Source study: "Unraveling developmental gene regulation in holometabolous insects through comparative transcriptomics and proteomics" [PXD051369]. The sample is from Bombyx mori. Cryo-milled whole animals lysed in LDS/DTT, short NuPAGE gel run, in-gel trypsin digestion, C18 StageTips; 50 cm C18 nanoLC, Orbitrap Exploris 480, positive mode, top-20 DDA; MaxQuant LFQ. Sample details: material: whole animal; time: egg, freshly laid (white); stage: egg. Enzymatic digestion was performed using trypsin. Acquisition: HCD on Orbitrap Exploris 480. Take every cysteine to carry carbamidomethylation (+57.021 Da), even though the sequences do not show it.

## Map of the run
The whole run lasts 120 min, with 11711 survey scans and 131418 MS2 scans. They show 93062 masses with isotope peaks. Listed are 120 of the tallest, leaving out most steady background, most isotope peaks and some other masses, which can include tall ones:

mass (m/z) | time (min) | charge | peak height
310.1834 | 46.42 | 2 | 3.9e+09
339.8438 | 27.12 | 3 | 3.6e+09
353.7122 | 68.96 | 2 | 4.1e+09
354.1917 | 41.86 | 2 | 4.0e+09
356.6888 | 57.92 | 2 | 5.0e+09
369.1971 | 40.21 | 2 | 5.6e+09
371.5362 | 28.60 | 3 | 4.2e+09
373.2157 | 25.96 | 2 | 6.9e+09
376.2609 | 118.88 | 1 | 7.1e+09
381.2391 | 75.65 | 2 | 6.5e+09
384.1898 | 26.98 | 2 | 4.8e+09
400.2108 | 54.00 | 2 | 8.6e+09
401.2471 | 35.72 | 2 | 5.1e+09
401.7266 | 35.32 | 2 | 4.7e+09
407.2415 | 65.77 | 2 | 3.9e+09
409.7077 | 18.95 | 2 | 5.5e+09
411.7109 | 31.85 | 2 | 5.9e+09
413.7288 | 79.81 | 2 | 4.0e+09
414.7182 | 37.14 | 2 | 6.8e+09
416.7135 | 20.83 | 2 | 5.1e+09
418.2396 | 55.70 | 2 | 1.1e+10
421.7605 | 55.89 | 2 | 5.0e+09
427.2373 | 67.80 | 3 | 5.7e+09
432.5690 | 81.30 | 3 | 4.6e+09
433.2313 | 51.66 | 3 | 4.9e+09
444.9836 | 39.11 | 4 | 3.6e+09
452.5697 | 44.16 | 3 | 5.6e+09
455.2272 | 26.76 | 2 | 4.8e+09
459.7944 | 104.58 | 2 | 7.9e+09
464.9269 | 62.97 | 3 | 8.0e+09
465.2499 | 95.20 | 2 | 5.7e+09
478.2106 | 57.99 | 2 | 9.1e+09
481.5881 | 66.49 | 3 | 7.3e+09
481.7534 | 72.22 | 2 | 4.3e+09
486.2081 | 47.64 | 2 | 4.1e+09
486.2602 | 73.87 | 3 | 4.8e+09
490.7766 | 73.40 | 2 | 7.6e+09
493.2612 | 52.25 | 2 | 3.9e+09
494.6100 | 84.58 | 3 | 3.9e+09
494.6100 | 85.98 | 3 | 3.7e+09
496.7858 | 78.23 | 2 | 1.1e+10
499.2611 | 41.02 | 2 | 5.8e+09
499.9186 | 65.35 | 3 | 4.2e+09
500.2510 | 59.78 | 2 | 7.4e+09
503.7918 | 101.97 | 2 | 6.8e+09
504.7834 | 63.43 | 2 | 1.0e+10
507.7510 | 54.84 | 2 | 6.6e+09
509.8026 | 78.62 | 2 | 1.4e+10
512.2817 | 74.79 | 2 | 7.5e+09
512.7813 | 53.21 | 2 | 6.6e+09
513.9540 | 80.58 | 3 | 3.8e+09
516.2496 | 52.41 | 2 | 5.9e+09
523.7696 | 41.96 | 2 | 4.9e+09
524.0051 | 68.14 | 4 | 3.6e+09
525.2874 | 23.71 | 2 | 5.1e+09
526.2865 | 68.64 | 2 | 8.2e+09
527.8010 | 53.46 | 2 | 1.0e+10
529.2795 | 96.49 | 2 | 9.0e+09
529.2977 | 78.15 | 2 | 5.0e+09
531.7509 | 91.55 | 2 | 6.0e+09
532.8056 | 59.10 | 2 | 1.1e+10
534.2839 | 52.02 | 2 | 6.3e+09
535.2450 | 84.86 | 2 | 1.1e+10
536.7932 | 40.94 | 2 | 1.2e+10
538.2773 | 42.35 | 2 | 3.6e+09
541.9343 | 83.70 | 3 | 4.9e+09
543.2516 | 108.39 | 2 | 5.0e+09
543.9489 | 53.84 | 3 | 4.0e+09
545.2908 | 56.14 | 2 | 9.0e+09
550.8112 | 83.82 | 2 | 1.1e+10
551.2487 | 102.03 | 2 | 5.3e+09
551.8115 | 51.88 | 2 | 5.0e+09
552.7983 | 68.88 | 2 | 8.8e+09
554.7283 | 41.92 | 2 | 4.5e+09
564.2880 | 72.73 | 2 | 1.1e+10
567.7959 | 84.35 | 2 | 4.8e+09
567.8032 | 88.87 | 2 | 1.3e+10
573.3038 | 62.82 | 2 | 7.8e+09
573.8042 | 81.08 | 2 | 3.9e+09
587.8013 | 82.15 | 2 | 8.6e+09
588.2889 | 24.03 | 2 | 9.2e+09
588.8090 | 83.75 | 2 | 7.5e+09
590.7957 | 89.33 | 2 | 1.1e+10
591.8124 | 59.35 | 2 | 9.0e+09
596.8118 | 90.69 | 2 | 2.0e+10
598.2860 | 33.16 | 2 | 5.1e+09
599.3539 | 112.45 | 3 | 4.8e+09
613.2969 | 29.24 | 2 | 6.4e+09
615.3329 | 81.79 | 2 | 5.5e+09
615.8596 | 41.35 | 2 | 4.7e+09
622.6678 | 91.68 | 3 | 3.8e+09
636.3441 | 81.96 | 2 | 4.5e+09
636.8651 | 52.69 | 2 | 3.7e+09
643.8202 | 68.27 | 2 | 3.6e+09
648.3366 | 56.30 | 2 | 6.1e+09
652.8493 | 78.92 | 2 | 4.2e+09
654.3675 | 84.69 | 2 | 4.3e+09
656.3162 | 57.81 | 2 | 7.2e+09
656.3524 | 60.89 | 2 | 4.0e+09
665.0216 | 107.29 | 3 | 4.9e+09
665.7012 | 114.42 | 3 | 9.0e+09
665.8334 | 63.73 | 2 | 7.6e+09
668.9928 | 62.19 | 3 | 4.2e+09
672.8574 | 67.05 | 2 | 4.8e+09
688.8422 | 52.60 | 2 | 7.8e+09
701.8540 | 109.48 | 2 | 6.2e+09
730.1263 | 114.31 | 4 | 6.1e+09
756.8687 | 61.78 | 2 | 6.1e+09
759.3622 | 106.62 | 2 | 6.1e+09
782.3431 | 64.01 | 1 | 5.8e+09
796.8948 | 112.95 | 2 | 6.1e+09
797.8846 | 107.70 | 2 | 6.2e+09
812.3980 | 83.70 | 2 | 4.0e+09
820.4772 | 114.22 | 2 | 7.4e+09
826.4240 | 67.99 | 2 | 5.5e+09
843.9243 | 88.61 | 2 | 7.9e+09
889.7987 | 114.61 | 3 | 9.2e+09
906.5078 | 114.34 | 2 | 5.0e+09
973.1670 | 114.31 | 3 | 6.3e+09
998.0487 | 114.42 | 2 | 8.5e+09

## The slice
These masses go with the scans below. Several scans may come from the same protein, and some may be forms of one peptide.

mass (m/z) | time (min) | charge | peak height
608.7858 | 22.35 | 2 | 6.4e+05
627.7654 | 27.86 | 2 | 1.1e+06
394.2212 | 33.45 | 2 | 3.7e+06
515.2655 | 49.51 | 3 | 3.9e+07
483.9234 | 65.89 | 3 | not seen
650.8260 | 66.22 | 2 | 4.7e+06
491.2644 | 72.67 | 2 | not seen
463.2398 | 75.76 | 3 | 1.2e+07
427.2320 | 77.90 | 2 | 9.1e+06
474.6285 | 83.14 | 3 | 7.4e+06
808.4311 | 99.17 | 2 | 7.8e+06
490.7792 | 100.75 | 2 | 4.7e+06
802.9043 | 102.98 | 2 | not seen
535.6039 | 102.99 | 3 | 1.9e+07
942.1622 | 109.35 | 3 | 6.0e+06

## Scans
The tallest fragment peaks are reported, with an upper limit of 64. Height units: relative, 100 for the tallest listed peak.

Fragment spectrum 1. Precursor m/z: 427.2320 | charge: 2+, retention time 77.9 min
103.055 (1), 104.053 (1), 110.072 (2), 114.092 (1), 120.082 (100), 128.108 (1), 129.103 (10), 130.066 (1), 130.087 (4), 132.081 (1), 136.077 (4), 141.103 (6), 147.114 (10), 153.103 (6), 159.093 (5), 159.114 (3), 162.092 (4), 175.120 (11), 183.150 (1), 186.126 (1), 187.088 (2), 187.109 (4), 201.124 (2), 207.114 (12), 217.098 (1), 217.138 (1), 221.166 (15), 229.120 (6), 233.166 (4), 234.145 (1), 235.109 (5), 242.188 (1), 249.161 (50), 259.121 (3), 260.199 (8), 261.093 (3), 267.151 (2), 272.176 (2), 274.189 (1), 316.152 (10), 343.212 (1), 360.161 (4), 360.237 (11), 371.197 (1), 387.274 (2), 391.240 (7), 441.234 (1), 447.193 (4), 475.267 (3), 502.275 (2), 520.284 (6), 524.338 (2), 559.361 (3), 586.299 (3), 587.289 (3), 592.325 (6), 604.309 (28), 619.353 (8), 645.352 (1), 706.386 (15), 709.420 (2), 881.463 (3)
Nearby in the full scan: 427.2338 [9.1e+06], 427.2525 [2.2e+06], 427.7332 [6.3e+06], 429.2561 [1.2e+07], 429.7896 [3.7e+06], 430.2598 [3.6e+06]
Proposed peptide: FSVEMLK
Assignment confidence: confident
Peaks accounted for:
120.082 → imm. F
706.386 → y6
207.114 → a2
129.103 → y1-H2O
147.114 → y1
316.152 → internal SVE
260.199 → y2
619.353 → y5
391.240 → y3
520.284 → y4
229.120 → internal VE
235.109 → b2
187.109 → internal SV
130.087 → y1-NH3
447.193 → internal SVEM
360.161 → internal VEM
159.114 → internal SV-CO
261.093 → internal EM
502.275 → y4-H2O
201.124 → internal VE-CO
104.053 → imm. M
242.188 → y2-H2O
217.098 → b2-H2O

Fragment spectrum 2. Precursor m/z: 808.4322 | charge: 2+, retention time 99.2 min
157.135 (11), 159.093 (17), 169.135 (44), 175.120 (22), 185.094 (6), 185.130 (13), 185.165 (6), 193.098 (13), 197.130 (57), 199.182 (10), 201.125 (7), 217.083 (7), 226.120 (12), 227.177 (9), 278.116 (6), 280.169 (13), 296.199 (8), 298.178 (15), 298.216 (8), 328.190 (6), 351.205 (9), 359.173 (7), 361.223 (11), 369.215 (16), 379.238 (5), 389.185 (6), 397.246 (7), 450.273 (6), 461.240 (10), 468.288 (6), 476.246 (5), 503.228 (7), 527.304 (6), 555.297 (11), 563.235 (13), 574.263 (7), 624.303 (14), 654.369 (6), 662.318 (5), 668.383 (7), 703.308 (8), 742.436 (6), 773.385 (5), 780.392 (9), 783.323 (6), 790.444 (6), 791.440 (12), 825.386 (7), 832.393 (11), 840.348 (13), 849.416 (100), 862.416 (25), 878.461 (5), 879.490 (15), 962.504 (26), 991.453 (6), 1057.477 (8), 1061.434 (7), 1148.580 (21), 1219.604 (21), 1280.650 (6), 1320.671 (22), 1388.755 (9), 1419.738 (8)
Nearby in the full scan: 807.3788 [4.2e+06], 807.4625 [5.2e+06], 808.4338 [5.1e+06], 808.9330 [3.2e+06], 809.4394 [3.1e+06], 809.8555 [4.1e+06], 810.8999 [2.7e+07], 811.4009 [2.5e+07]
Proposed peptide: VPVTAWLPQYNAEK
Assignment confidence: confident
Peaks accounted for:
849.416 → y7
197.130 → b2
169.135 → a2
962.504 → y8
1320.671 → y11
1148.580 → y9
1219.604 → y10
159.093 → imm. W
369.215 → internal PVTA
298.178 → internal PVT
624.303 → y5
280.169 → internal PVT-H2O
226.120 → internal PQ
555.297 → internal PVTAW
832.393 → y7-NH3
461.240 → y4
703.308 → internal PQYNAE
1419.738 → y12
296.199 → b3
503.228 → internal PQYN
359.173 → internal TAW
397.246 → b4
668.383 → internal PVTAWL
574.263 → internal PQYNA
201.125 → internal VT
468.288 → b5
654.369 → b6
450.273 → b5-H2O
389.185 → internal PQY
278.116 → internal YN
379.238 → b4-H2O

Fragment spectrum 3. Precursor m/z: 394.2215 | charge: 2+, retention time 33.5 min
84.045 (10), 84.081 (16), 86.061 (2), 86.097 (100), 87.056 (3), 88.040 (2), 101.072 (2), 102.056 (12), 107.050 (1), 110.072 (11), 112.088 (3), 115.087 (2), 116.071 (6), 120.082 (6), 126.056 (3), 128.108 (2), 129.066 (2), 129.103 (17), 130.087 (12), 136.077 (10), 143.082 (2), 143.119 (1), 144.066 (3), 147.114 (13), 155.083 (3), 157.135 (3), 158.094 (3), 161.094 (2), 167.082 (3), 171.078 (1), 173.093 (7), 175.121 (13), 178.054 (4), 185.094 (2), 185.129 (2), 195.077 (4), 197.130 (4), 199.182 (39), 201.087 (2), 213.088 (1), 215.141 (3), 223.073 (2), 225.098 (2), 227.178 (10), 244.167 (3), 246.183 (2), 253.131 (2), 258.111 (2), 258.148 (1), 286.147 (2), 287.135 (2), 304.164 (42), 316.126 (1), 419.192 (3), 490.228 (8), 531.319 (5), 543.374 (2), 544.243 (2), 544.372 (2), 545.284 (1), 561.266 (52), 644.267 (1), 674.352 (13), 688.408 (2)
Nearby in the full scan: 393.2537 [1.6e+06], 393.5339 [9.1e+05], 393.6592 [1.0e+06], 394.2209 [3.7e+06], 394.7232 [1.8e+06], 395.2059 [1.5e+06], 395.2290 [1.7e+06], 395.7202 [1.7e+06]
Proposed peptide: LLAADER
Assignment confidence: confident
Peaks accounted for:
86.097 → imm. L/I
561.266 → y5
304.164 → y2
199.182 → a2
175.121 → y1
674.352 → y6
102.056 → imm. E
227.178 → b2
84.045 → imm. E-H2O
490.228 → y4
112.088 → imm. R-NH3
419.192 → y3
157.135 → internal LA-CO
158.094 → y1-NH3
143.082 → internal AA
115.087 → internal AA-CO
287.135 → y2-NH3
185.129 → internal LA
544.243 → y5-NH3
258.111 → internal AAD
88.040 → imm. D

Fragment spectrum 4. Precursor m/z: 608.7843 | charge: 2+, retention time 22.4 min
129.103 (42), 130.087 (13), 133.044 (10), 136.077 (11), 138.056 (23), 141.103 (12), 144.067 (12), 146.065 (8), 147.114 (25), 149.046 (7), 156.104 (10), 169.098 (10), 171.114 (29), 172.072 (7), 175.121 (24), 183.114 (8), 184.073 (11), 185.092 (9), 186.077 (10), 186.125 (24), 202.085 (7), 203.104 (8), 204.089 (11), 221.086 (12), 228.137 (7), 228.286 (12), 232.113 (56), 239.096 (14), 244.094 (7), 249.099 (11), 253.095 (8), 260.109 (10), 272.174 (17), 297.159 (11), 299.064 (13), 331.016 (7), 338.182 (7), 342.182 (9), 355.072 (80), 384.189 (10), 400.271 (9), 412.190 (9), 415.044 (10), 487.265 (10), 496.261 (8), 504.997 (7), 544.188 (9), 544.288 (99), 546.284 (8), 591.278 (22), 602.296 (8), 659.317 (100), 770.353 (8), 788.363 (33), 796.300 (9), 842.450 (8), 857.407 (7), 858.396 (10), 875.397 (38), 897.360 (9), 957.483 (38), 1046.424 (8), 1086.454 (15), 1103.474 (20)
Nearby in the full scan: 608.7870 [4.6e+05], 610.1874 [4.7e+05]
Proposed peptide: LGGNSEN[+0.9840]GPNTR
Assignment confidence: confident
Peaks accounted for:
659.317 → y6
544.288 → y5
875.397 → y8
788.363 → y7
171.114 → b2
175.121 → y1
1103.474 → y11
1086.454 → y11-NH3
487.265 → y4
412.190 → b5-NH3
342.182 → b4
770.353 → y7-H2O
228.137 → b3

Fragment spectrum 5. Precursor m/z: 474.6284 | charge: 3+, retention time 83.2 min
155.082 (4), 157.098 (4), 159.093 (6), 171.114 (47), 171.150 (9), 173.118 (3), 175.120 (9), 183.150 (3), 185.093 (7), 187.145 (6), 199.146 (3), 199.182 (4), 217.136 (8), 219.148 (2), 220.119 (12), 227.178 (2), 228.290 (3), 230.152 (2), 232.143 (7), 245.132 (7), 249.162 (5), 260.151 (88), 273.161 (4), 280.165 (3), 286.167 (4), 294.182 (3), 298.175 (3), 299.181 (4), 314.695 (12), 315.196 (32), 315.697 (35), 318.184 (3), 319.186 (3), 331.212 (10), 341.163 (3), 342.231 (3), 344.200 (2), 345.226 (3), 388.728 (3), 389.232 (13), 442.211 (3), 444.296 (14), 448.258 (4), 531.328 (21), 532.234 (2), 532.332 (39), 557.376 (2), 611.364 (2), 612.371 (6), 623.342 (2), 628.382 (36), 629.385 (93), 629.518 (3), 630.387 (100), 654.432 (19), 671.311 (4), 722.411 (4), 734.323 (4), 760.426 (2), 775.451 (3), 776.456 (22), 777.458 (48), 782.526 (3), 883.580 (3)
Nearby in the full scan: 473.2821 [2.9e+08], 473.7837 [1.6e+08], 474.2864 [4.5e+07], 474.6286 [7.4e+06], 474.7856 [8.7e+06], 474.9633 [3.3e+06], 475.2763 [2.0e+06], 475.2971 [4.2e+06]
Proposed peptide: VVPGWTKPIVIGR
Assignment confidence: probable
Peaks accounted for:
654.432 → y6
444.296 → y4
175.120 → y1
171.150 → a2
232.143 → y2
159.093 → imm. W
612.371 → y11++
883.580 → y8
782.526 → y7
173.118 → y3++
345.226 → y3
199.146 → b2
557.376 → y5

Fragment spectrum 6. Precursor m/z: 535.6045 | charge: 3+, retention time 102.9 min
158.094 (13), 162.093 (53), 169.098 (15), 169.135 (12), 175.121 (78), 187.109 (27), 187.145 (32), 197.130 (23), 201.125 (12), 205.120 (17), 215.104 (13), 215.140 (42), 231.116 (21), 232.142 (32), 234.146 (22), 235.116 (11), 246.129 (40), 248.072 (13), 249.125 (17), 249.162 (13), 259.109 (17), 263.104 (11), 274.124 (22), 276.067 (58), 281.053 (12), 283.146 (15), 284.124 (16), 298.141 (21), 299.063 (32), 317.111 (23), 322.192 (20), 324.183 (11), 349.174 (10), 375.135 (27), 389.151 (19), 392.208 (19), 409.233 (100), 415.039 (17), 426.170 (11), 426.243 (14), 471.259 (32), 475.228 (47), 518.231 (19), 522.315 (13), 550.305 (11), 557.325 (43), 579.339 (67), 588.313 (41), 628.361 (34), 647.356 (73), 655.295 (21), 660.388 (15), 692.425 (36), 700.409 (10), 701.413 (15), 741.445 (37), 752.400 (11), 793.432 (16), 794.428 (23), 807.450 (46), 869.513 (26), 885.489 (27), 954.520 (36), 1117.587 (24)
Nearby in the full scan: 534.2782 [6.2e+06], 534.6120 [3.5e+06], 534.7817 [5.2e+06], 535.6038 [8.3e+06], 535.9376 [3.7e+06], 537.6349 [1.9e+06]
Proposed peptide: VDCLYFDLGLPHR
Assignment confidence: confident
Peaks accounted for:
409.233 → y3
175.121 → y1
579.339 → y5
807.450 → y7
692.425 → y6
954.520 → y8
375.135 → b3
187.109 → a2
1117.587 → y9
389.151 → internal DCL
392.208 → y3-NH3
205.120 → y3++
522.315 → y4
215.104 → b2
158.094 → y1-NH3
426.170 → internal YFD

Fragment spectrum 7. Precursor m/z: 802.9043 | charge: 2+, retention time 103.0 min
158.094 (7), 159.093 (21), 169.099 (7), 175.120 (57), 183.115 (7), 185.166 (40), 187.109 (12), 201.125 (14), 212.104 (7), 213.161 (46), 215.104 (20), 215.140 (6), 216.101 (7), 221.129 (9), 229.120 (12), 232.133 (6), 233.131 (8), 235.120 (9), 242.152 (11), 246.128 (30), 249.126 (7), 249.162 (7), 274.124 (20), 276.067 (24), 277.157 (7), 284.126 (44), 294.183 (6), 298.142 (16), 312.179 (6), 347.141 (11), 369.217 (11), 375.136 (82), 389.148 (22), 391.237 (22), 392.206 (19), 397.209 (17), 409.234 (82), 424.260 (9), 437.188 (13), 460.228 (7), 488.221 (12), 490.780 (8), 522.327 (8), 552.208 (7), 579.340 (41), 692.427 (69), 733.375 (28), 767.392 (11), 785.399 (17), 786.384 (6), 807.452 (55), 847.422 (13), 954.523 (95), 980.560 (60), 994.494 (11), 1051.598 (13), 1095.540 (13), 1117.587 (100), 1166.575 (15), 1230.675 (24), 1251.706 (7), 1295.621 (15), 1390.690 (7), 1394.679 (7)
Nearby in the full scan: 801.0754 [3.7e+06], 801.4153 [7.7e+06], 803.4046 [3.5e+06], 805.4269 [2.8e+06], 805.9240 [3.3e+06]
Same neutral mass as scan 6, at another charge and at about the same time. The peaks in common include that scan's b3, y1, y3, y5, y6, y7, y8 and y9.
Proposed peptide: VDCLYFDLGLPHR
Assignment confidence: confident
Peaks accounted for:
1117.587 → y9
954.523 → y8
375.136 → b3
409.234 → y3
692.427 → y6
175.120 → y1
807.452 → y7
579.340 → y5
246.128 → internal CL-CO
1230.675 → y10
276.067 → internal DC
274.124 → internal CL
215.104 → b2
392.206 → y3-NH3
201.125 → internal DL-CO
437.188 → internal CLY
229.120 → internal DL
488.221 → b4
187.109 → a2
347.141 → a3
235.120 → internal PH
158.094 → y1-NH3
249.162 → internal LY-CO
277.157 → internal LY
460.228 → a4
312.179 → y2
Likely co-fragmented peptide: AAVLSLAPPAVSPSLGR, charge 2, m/z 803.47; its peaks: b3 242.152, y10 980.560, y11 1051.598, y13 1251.706

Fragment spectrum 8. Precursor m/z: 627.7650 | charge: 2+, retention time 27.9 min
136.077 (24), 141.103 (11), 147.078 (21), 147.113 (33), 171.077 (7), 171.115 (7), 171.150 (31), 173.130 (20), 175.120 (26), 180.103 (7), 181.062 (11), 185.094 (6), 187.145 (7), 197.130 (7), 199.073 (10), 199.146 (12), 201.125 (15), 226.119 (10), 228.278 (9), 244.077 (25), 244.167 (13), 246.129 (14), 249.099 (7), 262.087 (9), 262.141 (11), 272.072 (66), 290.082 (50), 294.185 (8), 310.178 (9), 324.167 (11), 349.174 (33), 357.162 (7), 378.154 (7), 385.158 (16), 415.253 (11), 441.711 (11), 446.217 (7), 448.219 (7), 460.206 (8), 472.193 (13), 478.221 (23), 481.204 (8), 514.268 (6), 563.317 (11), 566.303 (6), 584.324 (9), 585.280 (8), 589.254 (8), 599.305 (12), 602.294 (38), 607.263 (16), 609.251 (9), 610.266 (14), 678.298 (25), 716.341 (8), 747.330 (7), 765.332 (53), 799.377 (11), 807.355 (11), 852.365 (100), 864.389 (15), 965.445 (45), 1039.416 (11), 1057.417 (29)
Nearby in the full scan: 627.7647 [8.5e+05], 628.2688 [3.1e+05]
Proposed peptide: ECLSSAEESDK
Assignment confidence: confident
Peaks accounted for:
852.365 → y8
272.072 → b2-H2O
765.332 → y7
290.082 → b2
965.445 → y9
147.113 → y1
349.174 → y3
678.298 → y6
478.221 → y4
173.130 → internal LS-CO
607.263 → y5
385.158 → b3-H2O
201.125 → internal LS
472.193 → b4-H2O
262.141 → y2
262.087 → a2
460.206 → y4-H2O
589.254 → y5-H2O

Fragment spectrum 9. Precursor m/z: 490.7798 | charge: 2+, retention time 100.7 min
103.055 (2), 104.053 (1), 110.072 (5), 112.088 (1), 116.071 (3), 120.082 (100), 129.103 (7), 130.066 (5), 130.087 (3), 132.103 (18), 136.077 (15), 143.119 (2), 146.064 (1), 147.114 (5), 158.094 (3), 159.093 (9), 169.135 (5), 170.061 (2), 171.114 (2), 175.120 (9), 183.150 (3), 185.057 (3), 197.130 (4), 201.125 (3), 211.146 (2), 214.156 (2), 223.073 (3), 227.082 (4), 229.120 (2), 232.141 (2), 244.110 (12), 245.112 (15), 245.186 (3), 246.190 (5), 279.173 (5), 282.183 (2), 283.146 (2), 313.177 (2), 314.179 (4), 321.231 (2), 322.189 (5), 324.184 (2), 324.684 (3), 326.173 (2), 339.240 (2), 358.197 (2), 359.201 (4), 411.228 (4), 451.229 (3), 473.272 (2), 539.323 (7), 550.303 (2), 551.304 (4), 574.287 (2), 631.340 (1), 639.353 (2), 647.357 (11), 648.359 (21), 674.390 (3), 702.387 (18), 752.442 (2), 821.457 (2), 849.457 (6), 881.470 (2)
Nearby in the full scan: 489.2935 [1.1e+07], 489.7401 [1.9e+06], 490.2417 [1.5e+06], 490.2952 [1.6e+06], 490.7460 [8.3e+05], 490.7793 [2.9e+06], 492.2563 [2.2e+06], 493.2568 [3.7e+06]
Proposed peptide: KPLAEYFL
Assignment confidence: probable
Peaks accounted for:
120.082 → imm. F
132.103 → y1
702.387 → b6
136.077 → imm. Y
539.323 → b5
849.457 → b7
279.173 → y2
197.130 → b4-NH3++
411.228 → internal PLAE
183.150 → internal PL-CO
674.390 → a6
211.146 → internal PL
574.287 → internal PLAEY
282.183 → internal PLA
339.240 → b3
321.231 → b3-H2O
821.457 → a7

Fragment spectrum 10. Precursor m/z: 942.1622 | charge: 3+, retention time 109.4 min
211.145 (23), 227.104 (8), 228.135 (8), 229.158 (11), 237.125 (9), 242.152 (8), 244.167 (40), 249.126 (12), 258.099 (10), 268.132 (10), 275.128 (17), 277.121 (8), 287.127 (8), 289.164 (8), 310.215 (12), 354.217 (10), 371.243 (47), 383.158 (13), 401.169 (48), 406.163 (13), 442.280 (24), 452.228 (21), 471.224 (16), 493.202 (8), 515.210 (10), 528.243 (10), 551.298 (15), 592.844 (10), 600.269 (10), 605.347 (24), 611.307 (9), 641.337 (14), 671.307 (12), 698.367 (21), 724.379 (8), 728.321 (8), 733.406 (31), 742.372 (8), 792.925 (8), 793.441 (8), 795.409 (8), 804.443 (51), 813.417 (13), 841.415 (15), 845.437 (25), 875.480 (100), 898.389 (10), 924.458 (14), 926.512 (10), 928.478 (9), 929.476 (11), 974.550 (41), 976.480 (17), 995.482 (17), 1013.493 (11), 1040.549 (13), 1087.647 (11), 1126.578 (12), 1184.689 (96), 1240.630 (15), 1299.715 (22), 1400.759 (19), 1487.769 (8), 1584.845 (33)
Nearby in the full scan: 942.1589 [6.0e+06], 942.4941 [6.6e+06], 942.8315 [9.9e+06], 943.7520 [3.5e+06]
Proposed peptide: EAPSSGAAGLTALNPSTDPLVAAQYAPVR
Assignment confidence: confident
Peaks accounted for:
875.480 → y8
1184.689 → y11
804.443 → y7
401.169 → internal PSTD
371.243 → y3
974.550 → y9
1584.845 → y15
733.406 → y6
442.280 → y4
605.347 → y5
211.145 → internal PL
1299.715 → y12
1400.759 → y13
995.482 → b12-H2O
471.224 → internal PSSGAA
1240.630 → b14
841.415 → b10
924.458 → b11-H2O
1040.549 → y20-NH3++
813.417 → a10
1126.578 → b13
671.307 → b8
310.215 → internal PLV
1087.647 → y10
1013.493 → b12
354.217 → y3-NH3
592.844 → y11++
600.269 → b7
611.307 → internal PSTDPL
242.152 → internal AGL
792.925 → y15++
1487.769 → y14
728.321 → b9
228.135 → internal LN

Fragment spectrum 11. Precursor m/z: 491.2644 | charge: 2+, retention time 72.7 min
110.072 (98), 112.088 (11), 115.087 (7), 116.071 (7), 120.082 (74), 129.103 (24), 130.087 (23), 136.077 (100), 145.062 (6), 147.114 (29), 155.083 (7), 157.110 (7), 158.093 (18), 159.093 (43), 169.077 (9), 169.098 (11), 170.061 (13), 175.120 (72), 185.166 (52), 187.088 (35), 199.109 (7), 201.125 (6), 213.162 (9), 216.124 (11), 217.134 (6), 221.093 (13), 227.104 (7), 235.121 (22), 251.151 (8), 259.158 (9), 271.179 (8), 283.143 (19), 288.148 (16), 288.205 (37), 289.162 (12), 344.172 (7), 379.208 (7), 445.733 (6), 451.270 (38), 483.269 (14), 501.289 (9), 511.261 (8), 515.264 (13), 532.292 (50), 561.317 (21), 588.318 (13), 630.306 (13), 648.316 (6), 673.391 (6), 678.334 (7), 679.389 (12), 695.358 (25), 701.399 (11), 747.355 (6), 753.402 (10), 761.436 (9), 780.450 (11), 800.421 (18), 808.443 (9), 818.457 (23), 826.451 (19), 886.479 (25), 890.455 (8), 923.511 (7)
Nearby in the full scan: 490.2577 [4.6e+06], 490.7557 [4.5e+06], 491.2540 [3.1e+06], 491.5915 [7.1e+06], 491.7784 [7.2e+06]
Proposed peptide: YGSITVWR
Assignment confidence: probable
Peaks accounted for:
136.077 → imm. Y
175.120 → y1
159.093 → imm. W
818.457 → y7
561.317 → y4
158.093 → y1-NH3
221.093 → b2
112.088 → imm. R-NH3
761.436 → y6
157.110 → y1-H2O
344.172 → y2-NH3

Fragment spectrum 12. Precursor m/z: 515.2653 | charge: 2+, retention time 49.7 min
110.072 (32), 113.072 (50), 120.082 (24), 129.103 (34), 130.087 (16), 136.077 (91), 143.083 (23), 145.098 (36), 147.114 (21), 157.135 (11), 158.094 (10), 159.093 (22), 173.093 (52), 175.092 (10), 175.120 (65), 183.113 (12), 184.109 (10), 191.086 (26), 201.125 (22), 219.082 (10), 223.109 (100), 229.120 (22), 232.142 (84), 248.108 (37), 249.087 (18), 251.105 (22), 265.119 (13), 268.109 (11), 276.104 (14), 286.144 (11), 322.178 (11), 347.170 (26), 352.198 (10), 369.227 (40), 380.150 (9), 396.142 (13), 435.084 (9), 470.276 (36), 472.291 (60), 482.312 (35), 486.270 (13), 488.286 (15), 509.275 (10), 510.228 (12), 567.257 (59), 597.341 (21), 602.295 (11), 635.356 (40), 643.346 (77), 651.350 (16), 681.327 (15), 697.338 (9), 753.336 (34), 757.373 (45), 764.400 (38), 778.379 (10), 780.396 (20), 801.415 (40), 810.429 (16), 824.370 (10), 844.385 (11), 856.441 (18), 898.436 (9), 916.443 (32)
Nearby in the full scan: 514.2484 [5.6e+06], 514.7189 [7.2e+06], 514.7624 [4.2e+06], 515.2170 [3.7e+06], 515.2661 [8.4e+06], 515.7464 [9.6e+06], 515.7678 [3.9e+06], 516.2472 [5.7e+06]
Proposed peptide: LDGTPELER
Assignment confidence: likely
Peaks accounted for:
643.346 → y5
175.120 → y1
801.415 → y7
916.443 → y8
229.120 → b2
201.125 → a2
286.144 → b3
322.178 → y5++
158.094 → y1-NH3
898.436 → y8-H2O
Likely co-fragmented peptide: TAVCDIPPR, charge 2, m/z 514.77; its peaks: b2 173.093, y3 369.227, y4 482.312, y5 597.341, y6 757.373, y7 856.441

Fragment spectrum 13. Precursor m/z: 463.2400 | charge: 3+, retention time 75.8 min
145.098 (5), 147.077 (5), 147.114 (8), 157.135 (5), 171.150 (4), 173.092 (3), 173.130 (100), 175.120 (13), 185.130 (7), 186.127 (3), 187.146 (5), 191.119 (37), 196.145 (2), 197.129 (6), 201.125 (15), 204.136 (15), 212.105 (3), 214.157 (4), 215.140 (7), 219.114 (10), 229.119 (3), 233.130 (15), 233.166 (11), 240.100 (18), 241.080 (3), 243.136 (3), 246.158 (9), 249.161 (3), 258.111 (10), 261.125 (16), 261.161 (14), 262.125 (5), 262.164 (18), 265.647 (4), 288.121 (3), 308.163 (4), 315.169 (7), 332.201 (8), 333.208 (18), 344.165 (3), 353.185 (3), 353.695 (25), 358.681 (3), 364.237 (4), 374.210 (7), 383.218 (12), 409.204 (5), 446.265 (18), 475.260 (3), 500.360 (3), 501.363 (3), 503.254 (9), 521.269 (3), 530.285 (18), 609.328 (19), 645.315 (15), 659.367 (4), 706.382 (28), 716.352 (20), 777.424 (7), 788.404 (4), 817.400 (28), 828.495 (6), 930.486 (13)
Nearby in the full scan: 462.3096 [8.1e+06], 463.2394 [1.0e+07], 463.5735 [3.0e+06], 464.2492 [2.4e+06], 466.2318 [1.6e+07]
Proposed peptide: SIEQLTADFHAR
Assignment confidence: confident
Peaks accounted for:
173.130 → a2
817.400 → y7
716.352 → y6
530.285 → y4
201.125 → b2
645.315 → y5
930.486 → y8
175.120 → y1
383.218 → y3
246.158 → y2
409.204 → y7++
265.647 → y4++
358.681 → y6++
288.121 → internal TAD

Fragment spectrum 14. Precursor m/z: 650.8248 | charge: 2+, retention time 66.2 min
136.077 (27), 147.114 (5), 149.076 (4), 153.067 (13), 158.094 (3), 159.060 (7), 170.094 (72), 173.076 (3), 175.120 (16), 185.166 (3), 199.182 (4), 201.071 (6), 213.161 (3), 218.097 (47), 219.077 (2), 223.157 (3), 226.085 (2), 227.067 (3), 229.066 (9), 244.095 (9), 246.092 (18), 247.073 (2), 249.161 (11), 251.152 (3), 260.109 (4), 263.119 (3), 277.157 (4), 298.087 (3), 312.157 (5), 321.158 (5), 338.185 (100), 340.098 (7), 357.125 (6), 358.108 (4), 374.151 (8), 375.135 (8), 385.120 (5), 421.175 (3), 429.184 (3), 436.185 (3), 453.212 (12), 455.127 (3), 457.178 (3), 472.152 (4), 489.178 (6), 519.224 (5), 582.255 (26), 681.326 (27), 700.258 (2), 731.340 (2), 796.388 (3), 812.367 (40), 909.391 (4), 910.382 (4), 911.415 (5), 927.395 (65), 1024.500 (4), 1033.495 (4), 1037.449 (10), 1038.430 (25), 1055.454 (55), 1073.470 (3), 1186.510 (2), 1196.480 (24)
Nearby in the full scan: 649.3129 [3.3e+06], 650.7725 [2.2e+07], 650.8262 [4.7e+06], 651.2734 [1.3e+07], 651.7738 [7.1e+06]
Proposed peptide: LYIDGQYVDSK
Assignment confidence: possible
Could also be: RNQRYEDYR with an M+1 precursor [unlikely]
Peaks accounted for, assuming the first:
136.077 → imm. Y
249.161 → a2
147.114 → y1
911.415 → y8
277.157 → b2
1024.500 → y9
796.388 → y7

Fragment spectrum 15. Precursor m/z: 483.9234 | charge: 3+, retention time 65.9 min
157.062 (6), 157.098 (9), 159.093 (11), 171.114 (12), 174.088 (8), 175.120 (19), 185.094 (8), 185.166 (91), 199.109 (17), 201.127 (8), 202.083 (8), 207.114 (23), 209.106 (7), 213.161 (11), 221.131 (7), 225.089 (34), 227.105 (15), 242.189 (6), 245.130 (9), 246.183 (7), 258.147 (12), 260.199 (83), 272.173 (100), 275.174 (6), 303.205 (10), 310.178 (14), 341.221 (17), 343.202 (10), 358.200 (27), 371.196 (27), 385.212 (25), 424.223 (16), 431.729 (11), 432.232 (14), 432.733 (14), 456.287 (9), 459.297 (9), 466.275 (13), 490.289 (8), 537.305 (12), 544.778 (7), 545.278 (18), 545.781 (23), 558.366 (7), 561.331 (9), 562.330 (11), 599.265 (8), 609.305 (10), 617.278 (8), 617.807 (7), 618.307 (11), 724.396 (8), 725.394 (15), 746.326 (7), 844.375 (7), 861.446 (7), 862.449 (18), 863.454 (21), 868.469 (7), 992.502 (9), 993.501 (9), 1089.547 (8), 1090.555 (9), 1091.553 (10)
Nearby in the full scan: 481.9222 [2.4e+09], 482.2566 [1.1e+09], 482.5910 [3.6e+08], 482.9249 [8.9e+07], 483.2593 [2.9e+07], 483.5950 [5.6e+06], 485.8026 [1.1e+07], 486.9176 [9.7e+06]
Proposed peptide: SFAHSSFQVALQK
Assignment confidence: probable
Peaks accounted for:
207.114 → a2
258.147 → y2-NH3
459.297 → y4
599.265 → b6-H2O
617.278 → b6
558.366 → y5
746.326 → b7-H2O
275.174 → y2

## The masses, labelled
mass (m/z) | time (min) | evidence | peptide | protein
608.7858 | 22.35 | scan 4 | LGGNSEN[+0.9840]GPNTR | Sodium-independent sulfate anion transporter (A0A8R2AQJ9)
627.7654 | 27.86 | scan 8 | ECLSSAEESDK | Uncharacterized protein (A0A8R1WP49)
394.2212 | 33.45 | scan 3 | LLAADER | Sodium-independent sulfate anion transporter (A0A8R2AQJ9)
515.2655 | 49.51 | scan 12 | LDGTPELER (uncertain) | Isocitrate dehydrogenase [NADP] (Q1HQ47), if the peptide is right
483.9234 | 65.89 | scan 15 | SFAHSSFQVALQK | Isocitrate dehydrogenase [NADP] (Q1HQ47)
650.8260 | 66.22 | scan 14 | LYIDGQYVDSK (uncertain) | Probable methylmalonate-semialdehyde/malonate-semialdehyde dehydrogenase [acylating], mitochondrial (A0A8R1WNM9), if the peptide is right
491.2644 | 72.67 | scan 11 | YGSITVWR | Serine/threonine-protein phosphatase (A0A8R1WJ31)
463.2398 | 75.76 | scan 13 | SIEQLTADFHAR | Sodium-independent sulfate anion transporter (A0A8R2AQJ9)
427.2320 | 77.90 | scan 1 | FSVEMLK | Sodium-independent sulfate anion transporter (A0A8R2AQJ9)
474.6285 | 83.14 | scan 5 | VVPGWTKPIVIGR | Isocitrate dehydrogenase [NADP] (Q1HQ47)
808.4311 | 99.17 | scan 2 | VPVTAWLPQYNAEK | Sodium-independent sulfate anion transporter (A0A8R2AQJ9)
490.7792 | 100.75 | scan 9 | KPLAEYFL | Serine/threonine-protein phosphatase (A0A8R1WJ31)
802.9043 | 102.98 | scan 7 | VDCLYFDLGLPHR | Isocitrate dehydrogenase [NADP] (Q1HQ47)
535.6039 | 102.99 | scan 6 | VDCLYFDLGLPHR | Isocitrate dehydrogenase [NADP] (Q1HQ47)
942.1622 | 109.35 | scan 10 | EAPSSGAAGLTALNPSTDPLVAAQYAPVR | Uncharacterized protein (A0A8R1WP49)

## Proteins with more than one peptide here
- Scans 1, 2, 3, 4 and 13: 5 peptides of Sodium-independent sulfate anion transporter (101746424, A0A8R2AQJ9). These scans cover residues 54-67, 243-254, 496-502, 558-569 and 607-613 of its 624 residues.
- Scans 5, 6, 7 and 15: 3 peptides of Isocitrate dehydrogenase [NADP] (100101164, Q1HQ47). These scans cover residues 62-74, 145-157 and 214-226 of its 435 residues. Scan 12 may belong here too.
- Scans 8 and 10: 2 peptides of Uncharacterized protein (A0A8R1WP49). These scans cover residues 118-146 and 164-174 of its 183 residues.
- Scans 9 and 11: 2 peptides of Serine/threonine-protein phosphatase (A0A8R1WJ31). These scans cover residues 134-141 and 300-307 of its 307 residues.